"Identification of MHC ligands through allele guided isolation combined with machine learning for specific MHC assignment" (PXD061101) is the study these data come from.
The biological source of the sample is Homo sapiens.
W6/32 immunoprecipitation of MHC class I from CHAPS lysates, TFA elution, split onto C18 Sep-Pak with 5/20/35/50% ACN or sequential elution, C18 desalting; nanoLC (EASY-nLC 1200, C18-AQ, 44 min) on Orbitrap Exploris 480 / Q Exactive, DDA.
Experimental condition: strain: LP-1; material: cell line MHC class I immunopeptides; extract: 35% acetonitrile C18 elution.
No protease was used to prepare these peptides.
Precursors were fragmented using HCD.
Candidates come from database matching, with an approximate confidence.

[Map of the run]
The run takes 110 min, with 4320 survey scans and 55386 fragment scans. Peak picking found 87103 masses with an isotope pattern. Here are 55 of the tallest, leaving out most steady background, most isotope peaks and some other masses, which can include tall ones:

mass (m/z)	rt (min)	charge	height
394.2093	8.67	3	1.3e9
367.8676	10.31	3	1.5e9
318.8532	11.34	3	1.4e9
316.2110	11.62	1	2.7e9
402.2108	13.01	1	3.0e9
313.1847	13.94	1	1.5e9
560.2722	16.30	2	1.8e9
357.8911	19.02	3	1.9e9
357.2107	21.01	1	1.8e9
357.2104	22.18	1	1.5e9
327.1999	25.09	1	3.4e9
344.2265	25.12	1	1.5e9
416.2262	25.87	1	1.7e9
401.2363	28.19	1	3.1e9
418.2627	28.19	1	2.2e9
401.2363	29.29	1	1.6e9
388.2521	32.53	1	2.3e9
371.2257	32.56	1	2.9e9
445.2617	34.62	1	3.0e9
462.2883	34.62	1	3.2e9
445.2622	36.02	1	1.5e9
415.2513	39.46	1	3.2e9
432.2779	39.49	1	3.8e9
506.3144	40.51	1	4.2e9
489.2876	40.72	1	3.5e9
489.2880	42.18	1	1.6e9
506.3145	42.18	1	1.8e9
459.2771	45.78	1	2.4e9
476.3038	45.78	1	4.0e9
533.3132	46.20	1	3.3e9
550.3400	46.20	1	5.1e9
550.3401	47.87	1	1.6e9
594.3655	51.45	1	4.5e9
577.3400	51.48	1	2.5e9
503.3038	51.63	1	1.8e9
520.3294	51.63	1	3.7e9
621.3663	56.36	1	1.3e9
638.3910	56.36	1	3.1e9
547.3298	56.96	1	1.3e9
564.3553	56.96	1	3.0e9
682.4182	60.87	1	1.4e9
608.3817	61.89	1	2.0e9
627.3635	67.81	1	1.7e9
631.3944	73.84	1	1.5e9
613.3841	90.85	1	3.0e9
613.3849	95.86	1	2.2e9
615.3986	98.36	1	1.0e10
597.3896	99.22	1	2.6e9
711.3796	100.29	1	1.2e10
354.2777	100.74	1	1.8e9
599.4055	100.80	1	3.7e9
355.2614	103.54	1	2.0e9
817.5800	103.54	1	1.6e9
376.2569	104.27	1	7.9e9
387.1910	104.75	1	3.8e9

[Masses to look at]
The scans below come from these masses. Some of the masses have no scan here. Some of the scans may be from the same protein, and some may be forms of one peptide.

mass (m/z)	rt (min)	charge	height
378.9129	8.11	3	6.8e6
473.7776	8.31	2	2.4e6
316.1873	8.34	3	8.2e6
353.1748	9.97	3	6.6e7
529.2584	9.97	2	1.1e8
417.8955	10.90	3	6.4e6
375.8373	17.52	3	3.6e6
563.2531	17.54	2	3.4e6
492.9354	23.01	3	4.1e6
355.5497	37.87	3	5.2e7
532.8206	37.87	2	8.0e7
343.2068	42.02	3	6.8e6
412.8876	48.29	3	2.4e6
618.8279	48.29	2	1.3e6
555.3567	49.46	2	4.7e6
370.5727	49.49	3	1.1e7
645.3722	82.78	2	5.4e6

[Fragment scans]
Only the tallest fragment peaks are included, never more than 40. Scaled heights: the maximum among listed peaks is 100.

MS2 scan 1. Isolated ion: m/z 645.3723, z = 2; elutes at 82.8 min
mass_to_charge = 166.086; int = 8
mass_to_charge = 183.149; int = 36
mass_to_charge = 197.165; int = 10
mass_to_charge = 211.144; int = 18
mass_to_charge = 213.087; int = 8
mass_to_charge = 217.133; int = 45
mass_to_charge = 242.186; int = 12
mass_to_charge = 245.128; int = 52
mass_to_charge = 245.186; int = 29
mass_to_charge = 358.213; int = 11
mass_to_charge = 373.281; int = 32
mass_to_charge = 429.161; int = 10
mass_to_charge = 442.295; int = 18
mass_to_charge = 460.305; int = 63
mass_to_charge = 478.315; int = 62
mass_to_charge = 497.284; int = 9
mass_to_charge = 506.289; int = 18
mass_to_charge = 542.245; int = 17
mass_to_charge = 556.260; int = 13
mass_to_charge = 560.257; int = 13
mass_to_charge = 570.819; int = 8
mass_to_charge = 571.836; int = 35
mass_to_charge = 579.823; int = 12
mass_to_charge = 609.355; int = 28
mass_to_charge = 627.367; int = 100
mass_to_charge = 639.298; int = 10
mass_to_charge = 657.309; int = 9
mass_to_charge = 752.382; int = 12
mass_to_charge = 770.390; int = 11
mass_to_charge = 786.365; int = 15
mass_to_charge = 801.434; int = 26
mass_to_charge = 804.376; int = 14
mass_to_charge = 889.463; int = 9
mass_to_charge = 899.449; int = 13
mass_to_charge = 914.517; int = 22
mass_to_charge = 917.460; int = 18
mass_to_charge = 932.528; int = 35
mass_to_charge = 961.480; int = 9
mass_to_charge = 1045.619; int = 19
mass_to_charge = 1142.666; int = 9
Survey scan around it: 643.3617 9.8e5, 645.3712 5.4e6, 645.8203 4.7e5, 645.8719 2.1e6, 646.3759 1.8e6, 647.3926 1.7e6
Candidate: FPISEETIKLL
Chance of being right: 0.99
From: ATP-dependent RNA helicase DDX50 (DDX50, Q9BQ39) (or a close relative)
Peak labels:
mass_to_charge = 166.086; int = 8; id = unknown
mass_to_charge = 183.149; int = 36; id = int. PI-CO
mass_to_charge = 197.165; int = 10; id = unknown
mass_to_charge = 211.144; int = 18; id = int. PI
mass_to_charge = 213.087; int = 8; id = unknown
mass_to_charge = 217.133; int = 45; id = a(2)
mass_to_charge = 242.186; int = 12; id = int. IK
mass_to_charge = 245.128; int = 52; id = b(2)
mass_to_charge = 245.186; int = 29; id = y(2)
mass_to_charge = 358.213; int = 11; id = b(3)
mass_to_charge = 373.281; int = 32; id = y(3)
mass_to_charge = 429.161; int = 10; id = unknown
mass_to_charge = 442.295; int = 18; id = unknown
mass_to_charge = 460.305; int = 63; id = unknown
mass_to_charge = 478.315; int = 62; id = unknown
mass_to_charge = 497.284; int = 9; id = unknown
mass_to_charge = 506.289; int = 18; id = unknown
mass_to_charge = 542.245; int = 17; id = unknown
mass_to_charge = 556.260; int = 13; id = int. PISEE
mass_to_charge = 560.257; int = 13; id = unknown
mass_to_charge = 570.819; int = 8; id = b(10)-H2O²⁺
mass_to_charge = 571.836; int = 35; id = y(10)²⁺
mass_to_charge = 579.823; int = 12; id = b(10)²⁺
mass_to_charge = 609.355; int = 28; id = unknown
mass_to_charge = 627.367; int = 100; id = unknown
mass_to_charge = 639.298; int = 10; id = unknown
mass_to_charge = 657.309; int = 9; id = int. PISEET
mass_to_charge = 752.382; int = 12; id = unknown
mass_to_charge = 770.390; int = 11; id = unknown
mass_to_charge = 786.365; int = 15; id = b(7)-H2O
mass_to_charge = 801.434; int = 26; id = unknown
mass_to_charge = 804.376; int = 14; id = b(7)
mass_to_charge = 889.463; int = 9; id = a(8)
mass_to_charge = 899.449; int = 13; id = b(8)-H2O
mass_to_charge = 914.517; int = 22; id = y(8)-H2O
mass_to_charge = 917.460; int = 18; id = b(8)
mass_to_charge = 932.528; int = 35; id = y(8)
mass_to_charge = 961.480; int = 9; id = unknown
mass_to_charge = 1045.619; int = 19; id = y(9)
mass_to_charge = 1142.666; int = 9; id = y(10)

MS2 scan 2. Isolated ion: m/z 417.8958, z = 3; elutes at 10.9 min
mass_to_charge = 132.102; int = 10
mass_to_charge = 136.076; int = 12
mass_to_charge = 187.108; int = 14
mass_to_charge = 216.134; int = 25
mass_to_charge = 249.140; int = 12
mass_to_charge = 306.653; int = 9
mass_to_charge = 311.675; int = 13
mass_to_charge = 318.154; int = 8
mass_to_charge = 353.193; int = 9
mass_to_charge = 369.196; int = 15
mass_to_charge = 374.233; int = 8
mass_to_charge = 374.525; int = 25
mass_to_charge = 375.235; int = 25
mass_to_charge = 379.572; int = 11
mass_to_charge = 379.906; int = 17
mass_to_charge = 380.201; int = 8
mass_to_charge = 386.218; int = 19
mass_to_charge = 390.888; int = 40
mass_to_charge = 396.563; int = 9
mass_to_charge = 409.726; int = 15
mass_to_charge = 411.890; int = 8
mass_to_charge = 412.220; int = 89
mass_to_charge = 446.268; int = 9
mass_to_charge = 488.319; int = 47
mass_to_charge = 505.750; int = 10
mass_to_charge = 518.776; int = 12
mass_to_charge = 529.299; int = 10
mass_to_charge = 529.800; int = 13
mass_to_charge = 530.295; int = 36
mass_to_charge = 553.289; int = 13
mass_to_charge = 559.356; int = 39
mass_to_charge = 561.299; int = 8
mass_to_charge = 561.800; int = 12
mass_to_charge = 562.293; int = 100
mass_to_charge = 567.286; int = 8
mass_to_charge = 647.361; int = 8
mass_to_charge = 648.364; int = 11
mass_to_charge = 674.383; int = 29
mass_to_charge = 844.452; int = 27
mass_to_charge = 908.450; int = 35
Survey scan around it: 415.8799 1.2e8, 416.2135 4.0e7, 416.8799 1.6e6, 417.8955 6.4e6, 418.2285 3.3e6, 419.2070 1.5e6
Candidate: KSKSM[+15.9949]DAIRSL
Chance of being right: 0.99
From: ATP-dependent RNA helicase DDX50 (DDX50, Q9BQ39)
Peak labels:
mass_to_charge = 132.102; int = 10; id = y(1)
mass_to_charge = 136.076; int = 12; id = unknown
mass_to_charge = 187.108; int = 14; id = unknown
mass_to_charge = 216.134; int = 25; id = b(2)
mass_to_charge = 249.140; int = 12; id = unknown
mass_to_charge = 306.653; int = 9; id = unknown
mass_to_charge = 311.675; int = 13; id = unknown
mass_to_charge = 318.154; int = 8; id = unknown
mass_to_charge = 353.193; int = 9; id = unknown
mass_to_charge = 369.196; int = 15; id = unknown
mass_to_charge = 374.233; int = 8; id = unknown
mass_to_charge = 374.525; int = 25; id = unknown
mass_to_charge = 375.235; int = 25; id = y(3)
mass_to_charge = 379.572; int = 11; id = unknown
mass_to_charge = 379.906; int = 17; id = unknown
mass_to_charge = 380.201; int = 8; id = unknown
mass_to_charge = 386.218; int = 19; id = unknown
mass_to_charge = 390.888; int = 40; id = unknown
mass_to_charge = 396.563; int = 9; id = parent-CH4SO³⁺
mass_to_charge = 409.726; int = 15; id = unknown
mass_to_charge = 411.890; int = 8; id = parent-H2O³⁺
mass_to_charge = 412.220; int = 89; id = parent-NH3³⁺
mass_to_charge = 446.268; int = 9; id = unknown
mass_to_charge = 488.319; int = 47; id = y(4)
mass_to_charge = 505.750; int = 10; id = unknown
mass_to_charge = 518.776; int = 12; id = y(9)²⁺
mass_to_charge = 529.299; int = 10; id = unknown
mass_to_charge = 529.800; int = 13; id = unknown
mass_to_charge = 530.295; int = 36; id = y(10)-CH4SO²⁺
mass_to_charge = 553.289; int = 13; id = y(10)-H2O²⁺
mass_to_charge = 559.356; int = 39; id = y(5)
mass_to_charge = 561.299; int = 8; id = unknown
mass_to_charge = 561.800; int = 12; id = unknown
mass_to_charge = 562.293; int = 100; id = y(10)²⁺
mass_to_charge = 567.286; int = 8; id = unknown
mass_to_charge = 647.361; int = 8; id = unknown
mass_to_charge = 648.364; int = 11; id = unknown
mass_to_charge = 674.383; int = 29; id = y(6)
mass_to_charge = 844.452; int = 27; id = y(8)-CH4SO
mass_to_charge = 908.450; int = 35; id = y(8)

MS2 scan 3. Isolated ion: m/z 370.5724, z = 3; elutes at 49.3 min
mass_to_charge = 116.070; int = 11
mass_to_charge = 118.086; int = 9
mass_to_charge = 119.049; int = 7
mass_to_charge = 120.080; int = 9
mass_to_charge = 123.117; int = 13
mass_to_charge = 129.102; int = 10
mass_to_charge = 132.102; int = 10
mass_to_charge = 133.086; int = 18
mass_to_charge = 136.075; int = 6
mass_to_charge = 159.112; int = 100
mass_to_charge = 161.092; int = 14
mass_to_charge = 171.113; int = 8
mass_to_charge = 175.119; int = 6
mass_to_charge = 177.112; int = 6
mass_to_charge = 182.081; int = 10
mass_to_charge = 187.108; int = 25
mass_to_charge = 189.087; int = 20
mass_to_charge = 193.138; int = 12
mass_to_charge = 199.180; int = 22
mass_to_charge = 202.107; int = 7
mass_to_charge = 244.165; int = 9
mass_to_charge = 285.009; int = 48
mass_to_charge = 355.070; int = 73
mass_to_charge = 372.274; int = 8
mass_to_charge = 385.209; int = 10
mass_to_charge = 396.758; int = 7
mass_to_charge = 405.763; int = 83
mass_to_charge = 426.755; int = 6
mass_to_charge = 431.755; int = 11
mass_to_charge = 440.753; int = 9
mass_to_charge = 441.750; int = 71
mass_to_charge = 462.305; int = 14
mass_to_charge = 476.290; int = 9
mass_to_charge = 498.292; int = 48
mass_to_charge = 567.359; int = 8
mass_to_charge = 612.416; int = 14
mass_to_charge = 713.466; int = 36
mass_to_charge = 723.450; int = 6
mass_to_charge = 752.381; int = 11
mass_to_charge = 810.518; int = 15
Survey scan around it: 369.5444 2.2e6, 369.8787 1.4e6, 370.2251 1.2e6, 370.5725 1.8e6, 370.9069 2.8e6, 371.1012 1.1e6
Candidate: SVLPTIRVPK
Chance of being right: 0.99
From: Ubiquitin carboxyl-terminal hydrolase 5 (USP5, P45974)
Peak labels:
mass_to_charge = 116.070; int = 11; id = unknown
mass_to_charge = 118.086; int = 9; id = unknown
mass_to_charge = 119.049; int = 7; id = unknown
mass_to_charge = 120.080; int = 9; id = unknown
mass_to_charge = 123.117; int = 13; id = unknown
mass_to_charge = 129.102; int = 10; id = y(1)-H2O
mass_to_charge = 132.102; int = 10; id = unknown
mass_to_charge = 133.086; int = 18; id = unknown
mass_to_charge = 136.075; int = 6; id = unknown
mass_to_charge = 159.112; int = 100; id = a(2)
mass_to_charge = 161.092; int = 14; id = unknown
mass_to_charge = 171.113; int = 8; id = unknown
mass_to_charge = 175.119; int = 6; id = unknown
mass_to_charge = 177.112; int = 6; id = unknown
mass_to_charge = 182.081; int = 10; id = unknown
mass_to_charge = 187.108; int = 25; id = b(2)
mass_to_charge = 189.087; int = 20; id = unknown
mass_to_charge = 193.138; int = 12; id = unknown
mass_to_charge = 199.180; int = 22; id = unknown
mass_to_charge = 202.107; int = 7; id = unknown
mass_to_charge = 244.165; int = 9; id = y(2)
mass_to_charge = 285.009; int = 48; id = unknown
mass_to_charge = 355.070; int = 73; id = unknown
mass_to_charge = 372.274; int = 8; id = unknown
mass_to_charge = 385.209; int = 10; id = unknown
mass_to_charge = 396.758; int = 7; id = y(7)-H2O²⁺
mass_to_charge = 405.763; int = 83; id = y(7)²⁺
mass_to_charge = 426.755; int = 6; id = unknown
mass_to_charge = 431.755; int = 11; id = unknown
mass_to_charge = 440.753; int = 9; id = unknown
mass_to_charge = 441.750; int = 71; id = unknown
mass_to_charge = 462.305; int = 14; id = y(8)²⁺
mass_to_charge = 476.290; int = 9; id = unknown
mass_to_charge = 498.292; int = 48; id = b(5)
mass_to_charge = 567.359; int = 8; id = int. PTIRV
mass_to_charge = 612.416; int = 14; id = y(5)
mass_to_charge = 713.466; int = 36; id = y(6)
mass_to_charge = 723.450; int = 6; id = unknown
mass_to_charge = 752.381; int = 11; id = unknown
mass_to_charge = 810.518; int = 15; id = y(7)

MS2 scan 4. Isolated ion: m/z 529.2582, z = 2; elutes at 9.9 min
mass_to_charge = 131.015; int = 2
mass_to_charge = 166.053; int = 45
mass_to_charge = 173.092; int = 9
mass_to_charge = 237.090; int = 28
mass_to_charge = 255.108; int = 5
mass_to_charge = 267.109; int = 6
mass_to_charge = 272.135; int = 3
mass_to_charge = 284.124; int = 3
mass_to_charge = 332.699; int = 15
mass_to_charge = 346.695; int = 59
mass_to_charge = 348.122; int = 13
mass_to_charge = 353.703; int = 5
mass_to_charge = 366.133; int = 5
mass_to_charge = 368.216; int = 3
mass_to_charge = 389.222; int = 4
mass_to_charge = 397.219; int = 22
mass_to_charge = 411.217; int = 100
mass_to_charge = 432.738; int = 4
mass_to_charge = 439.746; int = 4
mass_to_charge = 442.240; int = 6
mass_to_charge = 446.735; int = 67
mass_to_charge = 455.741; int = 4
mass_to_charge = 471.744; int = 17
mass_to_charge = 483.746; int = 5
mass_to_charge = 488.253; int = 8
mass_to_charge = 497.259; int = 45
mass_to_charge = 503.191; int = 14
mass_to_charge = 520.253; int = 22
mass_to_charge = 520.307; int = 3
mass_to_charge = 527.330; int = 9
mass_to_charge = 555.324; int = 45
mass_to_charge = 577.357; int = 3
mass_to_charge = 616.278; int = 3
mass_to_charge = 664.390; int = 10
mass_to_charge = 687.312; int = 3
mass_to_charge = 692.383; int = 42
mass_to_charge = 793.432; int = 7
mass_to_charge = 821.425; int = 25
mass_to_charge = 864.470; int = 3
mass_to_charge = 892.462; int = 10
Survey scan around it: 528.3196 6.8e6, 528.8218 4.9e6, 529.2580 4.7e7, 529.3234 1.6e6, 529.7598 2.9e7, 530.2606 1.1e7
Candidate: DRVAIHEAM[+15.9949]
Chance of being right: 0.99
From: DNA replication licensing factor MCM5 (MCM5, P33992)
Peak labels:
mass_to_charge = 131.015; int = 2; id = unknown
mass_to_charge = 166.053; int = 45; id = y(1)
mass_to_charge = 173.092; int = 9; id = y(2)-CH4SO
mass_to_charge = 237.090; int = 28; id = y(2)
mass_to_charge = 255.108; int = 5; id = b(2)-NH3
mass_to_charge = 267.109; int = 6; id = int. HE
mass_to_charge = 272.135; int = 3; id = b(2)
mass_to_charge = 284.124; int = 3; id = unknown
mass_to_charge = 332.699; int = 15; id = unknown
mass_to_charge = 346.695; int = 59; id = b(6)²⁺
mass_to_charge = 348.122; int = 13; id = y(3)-H2O
mass_to_charge = 353.703; int = 5; id = unknown
mass_to_charge = 366.133; int = 5; id = y(3)
mass_to_charge = 368.216; int = 3; id = unknown
mass_to_charge = 389.222; int = 4; id = unknown
mass_to_charge = 397.219; int = 22; id = unknown
mass_to_charge = 411.217; int = 100; id = b(7)²⁺
mass_to_charge = 432.738; int = 4; id = unknown
mass_to_charge = 439.746; int = 4; id = y(8)-CH4SO²⁺
mass_to_charge = 442.240; int = 6; id = b(4)
mass_to_charge = 446.735; int = 67; id = b(8)²⁺
mass_to_charge = 455.741; int = 4; id = unknown
mass_to_charge = 471.744; int = 17; id = y(8)²⁺
mass_to_charge = 483.746; int = 5; id = unknown
mass_to_charge = 488.253; int = 8; id = unknown
mass_to_charge = 497.259; int = 45; id = parent-CH4SO²⁺
mass_to_charge = 503.191; int = 14; id = y(4)
mass_to_charge = 520.253; int = 22; id = parent-H2O²⁺
mass_to_charge = 520.307; int = 3; id = unknown
mass_to_charge = 527.330; int = 9; id = a(5)
mass_to_charge = 555.324; int = 45; id = b(5)
mass_to_charge = 577.357; int = 3; id = unknown
mass_to_charge = 616.278; int = 3; id = y(5)
mass_to_charge = 664.390; int = 10; id = a(6)
mass_to_charge = 687.312; int = 3; id = y(6)
mass_to_charge = 692.383; int = 42; id = b(6)
mass_to_charge = 793.432; int = 7; id = a(7)
mass_to_charge = 821.425; int = 25; id = b(7)
mass_to_charge = 864.470; int = 3; id = a(8)
mass_to_charge = 892.462; int = 10; id = b(8)

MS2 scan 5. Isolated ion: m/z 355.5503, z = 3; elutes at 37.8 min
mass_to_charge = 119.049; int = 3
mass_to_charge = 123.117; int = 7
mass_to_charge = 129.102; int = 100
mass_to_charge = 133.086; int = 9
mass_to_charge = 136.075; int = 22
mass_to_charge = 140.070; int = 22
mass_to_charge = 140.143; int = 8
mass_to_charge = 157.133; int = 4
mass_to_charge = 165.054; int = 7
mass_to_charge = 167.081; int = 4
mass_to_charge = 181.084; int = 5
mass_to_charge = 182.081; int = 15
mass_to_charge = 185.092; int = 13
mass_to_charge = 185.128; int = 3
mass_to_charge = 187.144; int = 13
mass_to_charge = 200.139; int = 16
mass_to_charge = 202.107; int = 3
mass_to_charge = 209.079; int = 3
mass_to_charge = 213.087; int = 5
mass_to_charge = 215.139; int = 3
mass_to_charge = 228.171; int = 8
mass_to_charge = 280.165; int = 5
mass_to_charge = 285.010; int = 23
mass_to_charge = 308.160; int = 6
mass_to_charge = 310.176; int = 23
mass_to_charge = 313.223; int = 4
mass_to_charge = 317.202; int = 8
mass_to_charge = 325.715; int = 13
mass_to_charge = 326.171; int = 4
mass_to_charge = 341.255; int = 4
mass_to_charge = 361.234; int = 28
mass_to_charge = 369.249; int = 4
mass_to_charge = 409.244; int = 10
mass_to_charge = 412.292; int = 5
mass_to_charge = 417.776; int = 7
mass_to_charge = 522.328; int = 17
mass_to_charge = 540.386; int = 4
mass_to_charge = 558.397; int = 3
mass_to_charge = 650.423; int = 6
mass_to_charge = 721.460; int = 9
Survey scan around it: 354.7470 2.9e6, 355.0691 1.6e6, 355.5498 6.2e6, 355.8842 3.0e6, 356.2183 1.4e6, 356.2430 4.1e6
Candidate: ETIAKLVKY
Chance of being right: 0.99
From: Glutamine--fructose-6-phosphate aminotransferase [isomerizing] 1 (GFPT1, Q06210)
Peak labels:
mass_to_charge = 119.049; int = 3; id = unknown
mass_to_charge = 123.117; int = 7; id = unknown
mass_to_charge = 129.102; int = 100; id = unknown
mass_to_charge = 133.086; int = 9; id = unknown
mass_to_charge = 136.075; int = 22; id = immonium Y
mass_to_charge = 140.070; int = 22; id = unknown
mass_to_charge = 140.143; int = 8; id = unknown
mass_to_charge = 157.133; int = 4; id = unknown
mass_to_charge = 165.054; int = 7; id = unknown
mass_to_charge = 167.081; int = 4; id = unknown
mass_to_charge = 181.084; int = 5; id = unknown
mass_to_charge = 182.081; int = 15; id = y(1)
mass_to_charge = 185.092; int = 13; id = unknown
mass_to_charge = 185.128; int = 3; id = unknown
mass_to_charge = 187.144; int = 13; id = unknown
mass_to_charge = 200.139; int = 16; id = unknown
mass_to_charge = 202.107; int = 3; id = unknown
mass_to_charge = 209.079; int = 3; id = unknown
mass_to_charge = 213.087; int = 5; id = b(2)-H2O
mass_to_charge = 215.139; int = 3; id = unknown
mass_to_charge = 228.171; int = 8; id = unknown
mass_to_charge = 280.165; int = 5; id = unknown
mass_to_charge = 285.010; int = 23; id = unknown
mass_to_charge = 308.160; int = 6; id = unknown
mass_to_charge = 310.176; int = 23; id = y(2)
mass_to_charge = 313.223; int = 4; id = int. IAK
mass_to_charge = 317.202; int = 8; id = y(5)-NH3²⁺
mass_to_charge = 325.715; int = 13; id = y(5)²⁺
mass_to_charge = 326.171; int = 4; id = b(3)-H2O
mass_to_charge = 341.255; int = 4; id = int. KLV
mass_to_charge = 361.234; int = 28; id = y(6)²⁺
mass_to_charge = 369.249; int = 4; id = unknown
mass_to_charge = 409.244; int = 10; id = y(3)
mass_to_charge = 412.292; int = 5; id = int. AKLV
mass_to_charge = 417.776; int = 7; id = y(7)²⁺
mass_to_charge = 522.328; int = 17; id = y(4)
mass_to_charge = 540.386; int = 4; id = unknown
mass_to_charge = 558.397; int = 3; id = unknown
mass_to_charge = 650.423; int = 6; id = y(5)
mass_to_charge = 721.460; int = 9; id = y(6)

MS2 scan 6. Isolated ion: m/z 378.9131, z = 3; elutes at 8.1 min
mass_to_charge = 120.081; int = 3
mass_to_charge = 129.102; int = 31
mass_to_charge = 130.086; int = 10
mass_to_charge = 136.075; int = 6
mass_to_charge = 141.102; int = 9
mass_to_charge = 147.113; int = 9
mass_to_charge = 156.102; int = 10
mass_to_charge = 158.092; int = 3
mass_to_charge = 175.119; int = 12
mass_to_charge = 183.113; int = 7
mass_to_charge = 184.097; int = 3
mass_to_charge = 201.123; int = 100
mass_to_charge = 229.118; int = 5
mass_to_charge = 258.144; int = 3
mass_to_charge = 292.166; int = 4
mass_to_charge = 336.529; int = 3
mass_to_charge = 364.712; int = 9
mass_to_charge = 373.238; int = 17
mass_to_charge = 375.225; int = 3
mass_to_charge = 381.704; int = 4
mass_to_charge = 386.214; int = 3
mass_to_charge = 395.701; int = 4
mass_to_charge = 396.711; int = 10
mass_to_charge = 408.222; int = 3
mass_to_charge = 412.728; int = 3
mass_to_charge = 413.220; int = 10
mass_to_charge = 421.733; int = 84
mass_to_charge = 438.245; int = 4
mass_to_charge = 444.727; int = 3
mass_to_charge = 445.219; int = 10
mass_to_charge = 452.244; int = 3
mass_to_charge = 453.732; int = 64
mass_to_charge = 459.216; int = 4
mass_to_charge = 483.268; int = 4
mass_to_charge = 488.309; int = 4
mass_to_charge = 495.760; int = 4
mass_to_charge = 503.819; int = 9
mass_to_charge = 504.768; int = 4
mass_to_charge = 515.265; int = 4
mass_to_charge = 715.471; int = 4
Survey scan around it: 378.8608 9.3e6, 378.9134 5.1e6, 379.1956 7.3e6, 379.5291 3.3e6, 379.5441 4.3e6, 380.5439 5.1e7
Candidate: KYKVKLVEK
Chance of being right: 0.90
From: Ribosome biogenesis protein NOP53 (NOP53, Q9NZM5)
Peak labels:
mass_to_charge = 120.081; int = 3; id = unknown
mass_to_charge = 129.102; int = 31; id = y(1)-H2O
mass_to_charge = 130.086; int = 10; id = y(1)-NH3
mass_to_charge = 136.075; int = 6; id = immonium Y
mass_to_charge = 141.102; int = 9; id = unknown
mass_to_charge = 147.113; int = 9; id = y(1)
mass_to_charge = 156.102; int = 10; id = unknown
mass_to_charge = 158.092; int = 3; id = unknown
mass_to_charge = 175.119; int = 12; id = unknown
mass_to_charge = 183.113; int = 7; id = unknown
mass_to_charge = 184.097; int = 3; id = unknown
mass_to_charge = 201.123; int = 100; id = unknown
mass_to_charge = 229.118; int = 5; id = unknown
mass_to_charge = 258.144; int = 3; id = y(2)-H2O
mass_to_charge = 292.166; int = 4; id = b(2)
mass_to_charge = 336.529; int = 3; id = unknown
mass_to_charge = 364.712; int = 9; id = unknown
mass_to_charge = 373.238; int = 17; id = parent-NH3³⁺
mass_to_charge = 375.225; int = 3; id = y(3)
mass_to_charge = 381.704; int = 4; id = unknown
mass_to_charge = 386.214; int = 3; id = unknown
mass_to_charge = 395.701; int = 4; id = unknown
mass_to_charge = 396.711; int = 10; id = unknown
mass_to_charge = 408.222; int = 3; id = unknown
mass_to_charge = 412.728; int = 3; id = unknown
mass_to_charge = 413.220; int = 10; id = unknown
mass_to_charge = 421.733; int = 84; id = unknown
mass_to_charge = 438.245; int = 4; id = unknown
mass_to_charge = 444.727; int = 3; id = unknown
mass_to_charge = 445.219; int = 10; id = unknown
mass_to_charge = 452.244; int = 3; id = unknown
mass_to_charge = 453.732; int = 64; id = unknown
mass_to_charge = 459.216; int = 4; id = unknown
mass_to_charge = 483.268; int = 4; id = unknown
mass_to_charge = 488.309; int = 4; id = y(4)
mass_to_charge = 495.760; int = 4; id = unknown
mass_to_charge = 503.819; int = 9; id = y(8)²⁺
mass_to_charge = 504.768; int = 4; id = unknown
mass_to_charge = 515.265; int = 4; id = unknown
mass_to_charge = 715.471; int = 4; id = y(6)

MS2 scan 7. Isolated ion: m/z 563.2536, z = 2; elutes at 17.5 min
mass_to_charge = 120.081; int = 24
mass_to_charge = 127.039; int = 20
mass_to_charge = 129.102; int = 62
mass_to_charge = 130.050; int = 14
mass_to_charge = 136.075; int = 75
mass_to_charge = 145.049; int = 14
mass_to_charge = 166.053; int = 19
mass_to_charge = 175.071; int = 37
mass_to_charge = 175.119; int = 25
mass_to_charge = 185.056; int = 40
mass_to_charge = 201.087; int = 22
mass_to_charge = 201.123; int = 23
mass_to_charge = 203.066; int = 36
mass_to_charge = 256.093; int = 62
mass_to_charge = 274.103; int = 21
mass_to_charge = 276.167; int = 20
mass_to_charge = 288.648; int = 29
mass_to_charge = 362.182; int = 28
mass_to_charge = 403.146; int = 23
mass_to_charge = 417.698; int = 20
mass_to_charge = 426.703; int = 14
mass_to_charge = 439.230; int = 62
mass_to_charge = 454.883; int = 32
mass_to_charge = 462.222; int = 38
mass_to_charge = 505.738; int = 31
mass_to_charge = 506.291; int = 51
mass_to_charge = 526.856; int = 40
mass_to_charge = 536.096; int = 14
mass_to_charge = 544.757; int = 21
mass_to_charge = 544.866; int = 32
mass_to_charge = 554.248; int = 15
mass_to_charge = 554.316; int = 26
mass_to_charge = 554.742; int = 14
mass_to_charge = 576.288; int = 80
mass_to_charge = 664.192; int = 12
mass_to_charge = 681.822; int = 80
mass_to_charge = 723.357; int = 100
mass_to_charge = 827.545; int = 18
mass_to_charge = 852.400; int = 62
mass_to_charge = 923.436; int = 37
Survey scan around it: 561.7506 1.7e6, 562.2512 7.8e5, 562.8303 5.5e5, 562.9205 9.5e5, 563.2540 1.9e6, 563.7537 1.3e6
Candidate: DSAEFHYTR
Chance of being right: 0.99
From: Zinc finger and BTB domain-containing protein 43 (ZBTB43, O43298)
Peak labels:
mass_to_charge = 120.081; int = 24; id = immonium F
mass_to_charge = 127.039; int = 20; id = unknown
mass_to_charge = 129.102; int = 62; id = unknown
mass_to_charge = 130.050; int = 14; id = unknown
mass_to_charge = 136.075; int = 75; id = immonium Y
mass_to_charge = 145.049; int = 14; id = unknown
mass_to_charge = 166.053; int = 19; id = unknown
mass_to_charge = 175.071; int = 37; id = a(2)
mass_to_charge = 175.119; int = 25; id = y(1)
mass_to_charge = 185.056; int = 40; id = b(2)-H2O
mass_to_charge = 201.087; int = 22; id = int. AE
mass_to_charge = 201.123; int = 23; id = unknown
mass_to_charge = 203.066; int = 36; id = b(2)
mass_to_charge = 256.093; int = 62; id = b(3)-H2O
mass_to_charge = 274.103; int = 21; id = b(3)
mass_to_charge = 276.167; int = 20; id = y(2)
mass_to_charge = 288.648; int = 29; id = y(4)²⁺
mass_to_charge = 362.182; int = 28; id = y(5)²⁺
mass_to_charge = 403.146; int = 23; id = b(4)
mass_to_charge = 417.698; int = 20; id = y(6)-H2O²⁺
mass_to_charge = 426.703; int = 14; id = y(6)²⁺
mass_to_charge = 439.230; int = 62; id = y(3)
mass_to_charge = 454.883; int = 32; id = unknown
mass_to_charge = 462.222; int = 38; id = y(7)²⁺
mass_to_charge = 505.738; int = 31; id = y(8)²⁺
mass_to_charge = 506.291; int = 51; id = unknown
mass_to_charge = 526.856; int = 40; id = unknown
mass_to_charge = 536.096; int = 14; id = unknown
mass_to_charge = 544.757; int = 21; id = unknown
mass_to_charge = 544.866; int = 32; id = unknown
mass_to_charge = 554.248; int = 15; id = parent-H2O²⁺
mass_to_charge = 554.316; int = 26; id = unknown
mass_to_charge = 554.742; int = 14; id = parent-NH3²⁺
mass_to_charge = 576.288; int = 80; id = y(4)
mass_to_charge = 664.192; int = 12; id = unknown
mass_to_charge = 681.822; int = 80; id = unknown
mass_to_charge = 723.357; int = 100; id = y(5)
mass_to_charge = 827.545; int = 18; id = unknown
mass_to_charge = 852.400; int = 62; id = y(6)
mass_to_charge = 923.436; int = 37; id = y(7)

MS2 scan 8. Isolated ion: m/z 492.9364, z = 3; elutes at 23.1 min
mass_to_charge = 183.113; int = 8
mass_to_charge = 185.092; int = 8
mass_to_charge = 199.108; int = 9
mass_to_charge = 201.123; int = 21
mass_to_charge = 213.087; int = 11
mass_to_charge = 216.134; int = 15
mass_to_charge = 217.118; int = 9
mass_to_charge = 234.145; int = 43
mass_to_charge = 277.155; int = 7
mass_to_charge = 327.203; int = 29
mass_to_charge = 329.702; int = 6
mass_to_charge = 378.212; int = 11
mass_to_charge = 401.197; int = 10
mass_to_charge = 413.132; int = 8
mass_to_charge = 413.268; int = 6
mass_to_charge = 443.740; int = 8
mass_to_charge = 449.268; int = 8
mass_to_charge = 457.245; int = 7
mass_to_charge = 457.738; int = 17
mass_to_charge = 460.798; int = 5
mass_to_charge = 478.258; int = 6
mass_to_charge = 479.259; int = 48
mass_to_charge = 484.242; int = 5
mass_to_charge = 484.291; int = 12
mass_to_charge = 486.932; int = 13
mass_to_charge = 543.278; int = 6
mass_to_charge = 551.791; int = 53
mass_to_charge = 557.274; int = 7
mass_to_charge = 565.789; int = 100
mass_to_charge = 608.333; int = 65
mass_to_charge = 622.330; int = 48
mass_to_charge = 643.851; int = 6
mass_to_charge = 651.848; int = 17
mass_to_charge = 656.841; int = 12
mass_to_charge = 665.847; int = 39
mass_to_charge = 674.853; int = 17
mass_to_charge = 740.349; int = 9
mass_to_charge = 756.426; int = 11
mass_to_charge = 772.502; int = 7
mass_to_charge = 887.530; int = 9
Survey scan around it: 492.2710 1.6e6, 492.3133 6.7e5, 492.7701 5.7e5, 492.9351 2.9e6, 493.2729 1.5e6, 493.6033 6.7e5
Candidate: RVLDRDGNGFISK
Chance of being right: 0.90
From: Calcium-binding protein 8 (CALN1, Q9BXU9)
Peak labels:
mass_to_charge = 183.113; int = 8; id = int. IS-H2O
mass_to_charge = 185.092; int = 8; id = unknown
mass_to_charge = 199.108; int = 9; id = unknown
mass_to_charge = 201.123; int = 21; id = int. IS
mass_to_charge = 213.087; int = 11; id = unknown
mass_to_charge = 216.134; int = 15; id = y(2)-H2O
mass_to_charge = 217.118; int = 9; id = y(2)-NH3
mass_to_charge = 234.145; int = 43; id = y(2)
mass_to_charge = 277.155; int = 7; id = unknown
mass_to_charge = 327.203; int = 29; id = unknown
mass_to_charge = 329.702; int = 6; id = unknown
mass_to_charge = 378.212; int = 11; id = b(6)²⁺
mass_to_charge = 401.197; int = 10; id = unknown
mass_to_charge = 413.132; int = 8; id = unknown
mass_to_charge = 413.268; int = 6; id = unknown
mass_to_charge = 443.740; int = 8; id = unknown
mass_to_charge = 449.268; int = 8; id = unknown
mass_to_charge = 457.245; int = 7; id = unknown
mass_to_charge = 457.738; int = 17; id = unknown
mass_to_charge = 460.798; int = 5; id = unknown
mass_to_charge = 478.258; int = 6; id = unknown
mass_to_charge = 479.259; int = 48; id = unknown
mass_to_charge = 484.242; int = 5; id = unknown
mass_to_charge = 484.291; int = 12; id = b(4)
mass_to_charge = 486.932; int = 13; id = parent-H2O³⁺
mass_to_charge = 543.278; int = 6; id = unknown
mass_to_charge = 551.791; int = 53; id = unknown
mass_to_charge = 557.274; int = 7; id = b(10)-NH3²⁺
mass_to_charge = 565.789; int = 100; id = b(10)²⁺
mass_to_charge = 608.333; int = 65; id = unknown
mass_to_charge = 622.330; int = 48; id = b(11)²⁺
mass_to_charge = 643.851; int = 6; id = unknown
mass_to_charge = 651.848; int = 17; id = y(12)-H2O²⁺
mass_to_charge = 656.841; int = 12; id = b(12)-H2O²⁺
mass_to_charge = 665.847; int = 39; id = b(12)²⁺
mass_to_charge = 674.853; int = 17; id = unknown
mass_to_charge = 740.349; int = 9; id = unknown
mass_to_charge = 756.426; int = 11; id = unknown
mass_to_charge = 772.502; int = 7; id = unknown
mass_to_charge = 887.530; int = 9; id = unknown

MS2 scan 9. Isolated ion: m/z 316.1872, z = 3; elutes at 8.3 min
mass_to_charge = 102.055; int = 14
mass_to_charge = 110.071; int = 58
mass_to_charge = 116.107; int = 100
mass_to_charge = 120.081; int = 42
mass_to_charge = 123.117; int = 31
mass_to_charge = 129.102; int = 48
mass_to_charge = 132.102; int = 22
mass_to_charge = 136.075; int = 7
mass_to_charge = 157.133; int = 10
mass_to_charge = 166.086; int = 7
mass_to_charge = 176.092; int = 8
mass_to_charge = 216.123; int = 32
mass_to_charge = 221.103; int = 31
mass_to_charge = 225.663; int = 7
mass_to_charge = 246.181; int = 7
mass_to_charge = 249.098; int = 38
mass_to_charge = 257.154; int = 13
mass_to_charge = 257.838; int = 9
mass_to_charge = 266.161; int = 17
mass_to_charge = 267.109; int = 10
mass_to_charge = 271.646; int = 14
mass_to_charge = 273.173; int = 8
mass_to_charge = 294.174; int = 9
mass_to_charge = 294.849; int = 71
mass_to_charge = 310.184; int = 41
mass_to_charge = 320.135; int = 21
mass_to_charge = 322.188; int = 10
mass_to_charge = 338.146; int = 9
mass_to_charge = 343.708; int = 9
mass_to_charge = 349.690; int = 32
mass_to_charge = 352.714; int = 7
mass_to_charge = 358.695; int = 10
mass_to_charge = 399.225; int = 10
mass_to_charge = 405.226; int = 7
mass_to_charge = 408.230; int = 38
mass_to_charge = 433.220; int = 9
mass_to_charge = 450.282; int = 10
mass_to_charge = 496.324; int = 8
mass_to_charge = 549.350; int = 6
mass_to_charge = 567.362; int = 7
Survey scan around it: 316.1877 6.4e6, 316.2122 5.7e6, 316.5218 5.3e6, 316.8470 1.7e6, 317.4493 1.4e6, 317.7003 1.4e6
Candidate: EHAIHKVL
Chance of being right: 0.99
From: DNA replication licensing factor MCM5 (MCM5, P33992)
Peak labels:
mass_to_charge = 102.055; int = 14; id = a(1)
mass_to_charge = 110.071; int = 58; id = immonium H
mass_to_charge = 116.107; int = 100; id = unknown
mass_to_charge = 120.081; int = 42; id = unknown
mass_to_charge = 123.117; int = 31; id = unknown
mass_to_charge = 129.102; int = 48; id = unknown
mass_to_charge = 132.102; int = 22; id = y(1)
mass_to_charge = 136.075; int = 7; id = unknown
mass_to_charge = 157.133; int = 10; id = unknown
mass_to_charge = 166.086; int = 7; id = unknown
mass_to_charge = 176.092; int = 8; id = unknown
mass_to_charge = 216.123; int = 32; id = unknown
mass_to_charge = 221.103; int = 31; id = unknown
mass_to_charge = 225.663; int = 7; id = unknown
mass_to_charge = 246.181; int = 7; id = unknown
mass_to_charge = 249.098; int = 38; id = b(2)-H2O
mass_to_charge = 257.154; int = 13; id = unknown
mass_to_charge = 257.838; int = 9; id = unknown
mass_to_charge = 266.161; int = 17; id = unknown
mass_to_charge = 267.109; int = 10; id = b(2)
mass_to_charge = 271.646; int = 14; id = unknown
mass_to_charge = 273.173; int = 8; id = y(7)³⁺
mass_to_charge = 294.174; int = 9; id = unknown
mass_to_charge = 294.849; int = 71; id = unknown
mass_to_charge = 310.184; int = 41; id = parent-H2O³⁺
mass_to_charge = 320.135; int = 21; id = b(3)-H2O
mass_to_charge = 322.188; int = 10; id = int. HAI
mass_to_charge = 338.146; int = 9; id = b(3)
mass_to_charge = 343.708; int = 9; id = unknown
mass_to_charge = 349.690; int = 32; id = b(6)-H2O²⁺
mass_to_charge = 352.714; int = 7; id = unknown
mass_to_charge = 358.695; int = 10; id = b(6)²⁺
mass_to_charge = 399.225; int = 10; id = b(7)-H2O²⁺
mass_to_charge = 405.226; int = 7; id = unknown
mass_to_charge = 408.230; int = 38; id = b(7)²⁺
mass_to_charge = 433.220; int = 9; id = b(4)-H2O
mass_to_charge = 450.282; int = 10; id = int. AIHK
mass_to_charge = 496.324; int = 8; id = y(4)
mass_to_charge = 549.350; int = 6; id = unknown
mass_to_charge = 567.362; int = 7; id = unknown

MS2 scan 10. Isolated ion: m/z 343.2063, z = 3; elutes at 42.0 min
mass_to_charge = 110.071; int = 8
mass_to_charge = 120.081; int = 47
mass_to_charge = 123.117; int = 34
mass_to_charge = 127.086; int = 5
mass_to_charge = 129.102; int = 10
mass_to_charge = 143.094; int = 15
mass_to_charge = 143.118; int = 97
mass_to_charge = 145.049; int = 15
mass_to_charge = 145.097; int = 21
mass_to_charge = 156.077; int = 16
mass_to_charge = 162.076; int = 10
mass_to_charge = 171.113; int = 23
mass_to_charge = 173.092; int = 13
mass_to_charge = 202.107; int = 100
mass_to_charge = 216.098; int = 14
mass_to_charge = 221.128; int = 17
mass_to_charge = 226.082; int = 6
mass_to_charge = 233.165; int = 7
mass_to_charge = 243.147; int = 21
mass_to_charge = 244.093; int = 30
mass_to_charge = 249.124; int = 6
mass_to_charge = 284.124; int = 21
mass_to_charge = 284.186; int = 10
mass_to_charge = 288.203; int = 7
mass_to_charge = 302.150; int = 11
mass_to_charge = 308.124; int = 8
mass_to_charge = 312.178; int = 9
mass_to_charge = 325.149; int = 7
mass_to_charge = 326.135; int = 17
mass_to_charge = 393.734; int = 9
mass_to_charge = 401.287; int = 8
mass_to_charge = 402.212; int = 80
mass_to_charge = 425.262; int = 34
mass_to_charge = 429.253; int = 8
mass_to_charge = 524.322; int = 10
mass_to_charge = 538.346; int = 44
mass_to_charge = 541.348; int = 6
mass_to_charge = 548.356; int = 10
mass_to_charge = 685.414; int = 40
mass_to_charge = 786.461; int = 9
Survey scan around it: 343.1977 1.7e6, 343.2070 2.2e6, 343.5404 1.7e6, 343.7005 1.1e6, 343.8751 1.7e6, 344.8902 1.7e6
Candidate: AVATFLIRH
Chance of being right: 0.99
From: Protein phosphatase methylesterase 1 (PPME1, Q9Y570)
Peak labels:
mass_to_charge = 110.071; int = 8; id = immonium H
mass_to_charge = 120.081; int = 47; id = immonium F
mass_to_charge = 123.117; int = 34; id = unknown
mass_to_charge = 127.086; int = 5; id = unknown
mass_to_charge = 129.102; int = 10; id = unknown
mass_to_charge = 143.094; int = 15; id = unknown
mass_to_charge = 143.118; int = 97; id = a(2)
mass_to_charge = 145.049; int = 15; id = unknown
mass_to_charge = 145.097; int = 21; id = unknown
mass_to_charge = 156.077; int = 16; id = y(1)
mass_to_charge = 162.076; int = 10; id = unknown
mass_to_charge = 171.113; int = 23; id = b(2)
mass_to_charge = 173.092; int = 13; id = unknown
mass_to_charge = 202.107; int = 100; id = unknown
mass_to_charge = 216.098; int = 14; id = unknown
mass_to_charge = 221.128; int = 17; id = unknown
mass_to_charge = 226.082; int = 6; id = unknown
mass_to_charge = 233.165; int = 7; id = unknown
mass_to_charge = 243.147; int = 21; id = unknown
mass_to_charge = 244.093; int = 30; id = unknown
mass_to_charge = 249.124; int = 6; id = unknown
mass_to_charge = 284.124; int = 21; id = unknown
mass_to_charge = 284.186; int = 10; id = unknown
mass_to_charge = 288.203; int = 7; id = unknown
mass_to_charge = 302.150; int = 11; id = unknown
mass_to_charge = 308.124; int = 8; id = unknown
mass_to_charge = 312.178; int = 9; id = y(2)
mass_to_charge = 325.149; int = 7; id = unknown
mass_to_charge = 326.135; int = 17; id = unknown
mass_to_charge = 393.734; int = 9; id = y(6)²⁺
mass_to_charge = 401.287; int = 8; id = unknown
mass_to_charge = 402.212; int = 80; id = unknown
mass_to_charge = 425.262; int = 34; id = y(3)
mass_to_charge = 429.253; int = 8; id = y(7)²⁺
mass_to_charge = 524.322; int = 10; id = unknown
mass_to_charge = 538.346; int = 44; id = y(4)
mass_to_charge = 541.348; int = 6; id = unknown
mass_to_charge = 548.356; int = 10; id = unknown
mass_to_charge = 685.414; int = 40; id = y(5)
mass_to_charge = 786.461; int = 9; id = y(6)

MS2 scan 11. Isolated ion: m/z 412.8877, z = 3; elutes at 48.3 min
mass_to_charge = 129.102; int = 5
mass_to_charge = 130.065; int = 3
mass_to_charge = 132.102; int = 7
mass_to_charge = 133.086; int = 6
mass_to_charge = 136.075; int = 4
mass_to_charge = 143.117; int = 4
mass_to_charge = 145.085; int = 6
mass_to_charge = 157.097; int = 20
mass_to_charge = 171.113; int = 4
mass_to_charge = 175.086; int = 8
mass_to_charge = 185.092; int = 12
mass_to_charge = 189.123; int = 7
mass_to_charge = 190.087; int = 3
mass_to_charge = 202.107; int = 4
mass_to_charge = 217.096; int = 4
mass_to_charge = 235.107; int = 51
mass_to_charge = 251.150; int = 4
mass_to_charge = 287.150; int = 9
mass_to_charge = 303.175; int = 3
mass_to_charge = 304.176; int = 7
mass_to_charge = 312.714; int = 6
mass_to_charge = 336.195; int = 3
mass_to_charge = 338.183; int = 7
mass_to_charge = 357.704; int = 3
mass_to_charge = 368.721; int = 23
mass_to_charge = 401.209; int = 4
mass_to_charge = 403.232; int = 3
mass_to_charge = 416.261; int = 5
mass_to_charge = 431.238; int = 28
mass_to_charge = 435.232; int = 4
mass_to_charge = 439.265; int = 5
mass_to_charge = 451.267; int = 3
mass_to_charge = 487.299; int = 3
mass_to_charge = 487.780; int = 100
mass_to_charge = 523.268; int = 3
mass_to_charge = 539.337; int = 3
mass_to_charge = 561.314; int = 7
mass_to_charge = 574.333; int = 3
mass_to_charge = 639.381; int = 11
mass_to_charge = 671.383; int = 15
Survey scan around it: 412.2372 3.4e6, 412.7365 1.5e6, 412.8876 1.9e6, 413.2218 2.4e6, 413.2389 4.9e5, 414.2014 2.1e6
Candidate: DFFRPSAQRL
Chance of being right: 0.99
From: ATP-dependent RNA helicase DDX50 (DDX50, Q9BQ39)
Peak labels:
mass_to_charge = 129.102; int = 5; id = unknown
mass_to_charge = 130.065; int = 3; id = unknown
mass_to_charge = 132.102; int = 7; id = y(1)
mass_to_charge = 133.086; int = 6; id = unknown
mass_to_charge = 136.075; int = 4; id = unknown
mass_to_charge = 143.117; int = 4; id = unknown
mass_to_charge = 145.085; int = 6; id = unknown
mass_to_charge = 157.097; int = 20; id = int. PS-CO
mass_to_charge = 171.113; int = 4; id = unknown
mass_to_charge = 175.086; int = 8; id = unknown
mass_to_charge = 185.092; int = 12; id = int. PS
mass_to_charge = 189.123; int = 7; id = unknown
mass_to_charge = 190.087; int = 3; id = unknown
mass_to_charge = 202.107; int = 4; id = unknown
mass_to_charge = 217.096; int = 4; id = unknown
mass_to_charge = 235.107; int = 51; id = a(2)
mass_to_charge = 251.150; int = 4; id = unknown
mass_to_charge = 287.150; int = 9; id = unknown
mass_to_charge = 303.175; int = 3; id = unknown
mass_to_charge = 304.176; int = 7; id = int. FR
mass_to_charge = 312.714; int = 6; id = unknown
mass_to_charge = 336.195; int = 3; id = y(6)²⁺
mass_to_charge = 338.183; int = 7; id = unknown
mass_to_charge = 357.704; int = 3; id = unknown
mass_to_charge = 368.721; int = 23; id = unknown
mass_to_charge = 401.209; int = 4; id = unknown
mass_to_charge = 403.232; int = 3; id = unknown
mass_to_charge = 416.261; int = 5; id = y(3)
mass_to_charge = 431.238; int = 28; id = unknown
mass_to_charge = 435.232; int = 4; id = unknown
mass_to_charge = 439.265; int = 5; id = unknown
mass_to_charge = 451.267; int = 3; id = unknown
mass_to_charge = 487.299; int = 3; id = y(4)
mass_to_charge = 487.780; int = 100; id = y(8)²⁺
mass_to_charge = 523.268; int = 3; id = unknown
mass_to_charge = 539.337; int = 3; id = unknown
mass_to_charge = 561.314; int = 7; id = y(9)²⁺
mass_to_charge = 574.333; int = 3; id = y(5)
mass_to_charge = 639.381; int = 11; id = unknown
mass_to_charge = 671.383; int = 15; id = y(6)

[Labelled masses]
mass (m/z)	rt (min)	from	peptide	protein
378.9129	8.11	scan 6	KYKVKLVEK	NOP53
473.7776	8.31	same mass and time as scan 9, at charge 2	EHAIHKVL	MCM5
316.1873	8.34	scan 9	EHAIHKVL	MCM5
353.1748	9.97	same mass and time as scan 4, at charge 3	DRVAIHEAM[+15.9949]	MCM5
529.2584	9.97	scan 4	DRVAIHEAM[+15.9949]	MCM5
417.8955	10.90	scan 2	KSKSM[+15.9949]DAIRSL	DDX50
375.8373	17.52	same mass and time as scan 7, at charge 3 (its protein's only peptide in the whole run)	DSAEFHYTR	ZBTB43 (rests on one peptide)
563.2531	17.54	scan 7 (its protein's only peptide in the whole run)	DSAEFHYTR	ZBTB43 (rests on one peptide)
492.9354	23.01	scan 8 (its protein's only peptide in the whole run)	RVLDRDGNGFISK	CALN1 (rests on one peptide)
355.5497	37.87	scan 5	ETIAKLVKY	GFPT1
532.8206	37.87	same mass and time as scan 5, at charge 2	ETIAKLVKY	GFPT1
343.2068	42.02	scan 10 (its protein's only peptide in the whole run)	AVATFLIRH	PPME1 (rests on one peptide)
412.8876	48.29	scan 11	DFFRPSAQRL	DDX50
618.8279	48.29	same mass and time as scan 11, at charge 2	DFFRPSAQRL	DDX50
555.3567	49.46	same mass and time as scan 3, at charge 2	SVLPTIRVPK	USP5
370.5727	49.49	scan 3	SVLPTIRVPK	USP5
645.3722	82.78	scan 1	FPISEETIKLL	DDX50 (or a close relative)

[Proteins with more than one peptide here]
- Scans 1, 2 and 11: 3 peptides of ATP-dependent RNA helicase DDX50 (DDX50, Q9BQ39). These scans cover residues 142-152, 524-534 and 543-552 of its 737 residues. 1 of the peptides could also come from a close relative.
- Scans 4 and 9: 2 peptides of DNA replication licensing factor MCM5 (MCM5, P33992). These scans cover residues 454-462 and 705-712 of its 734 residues.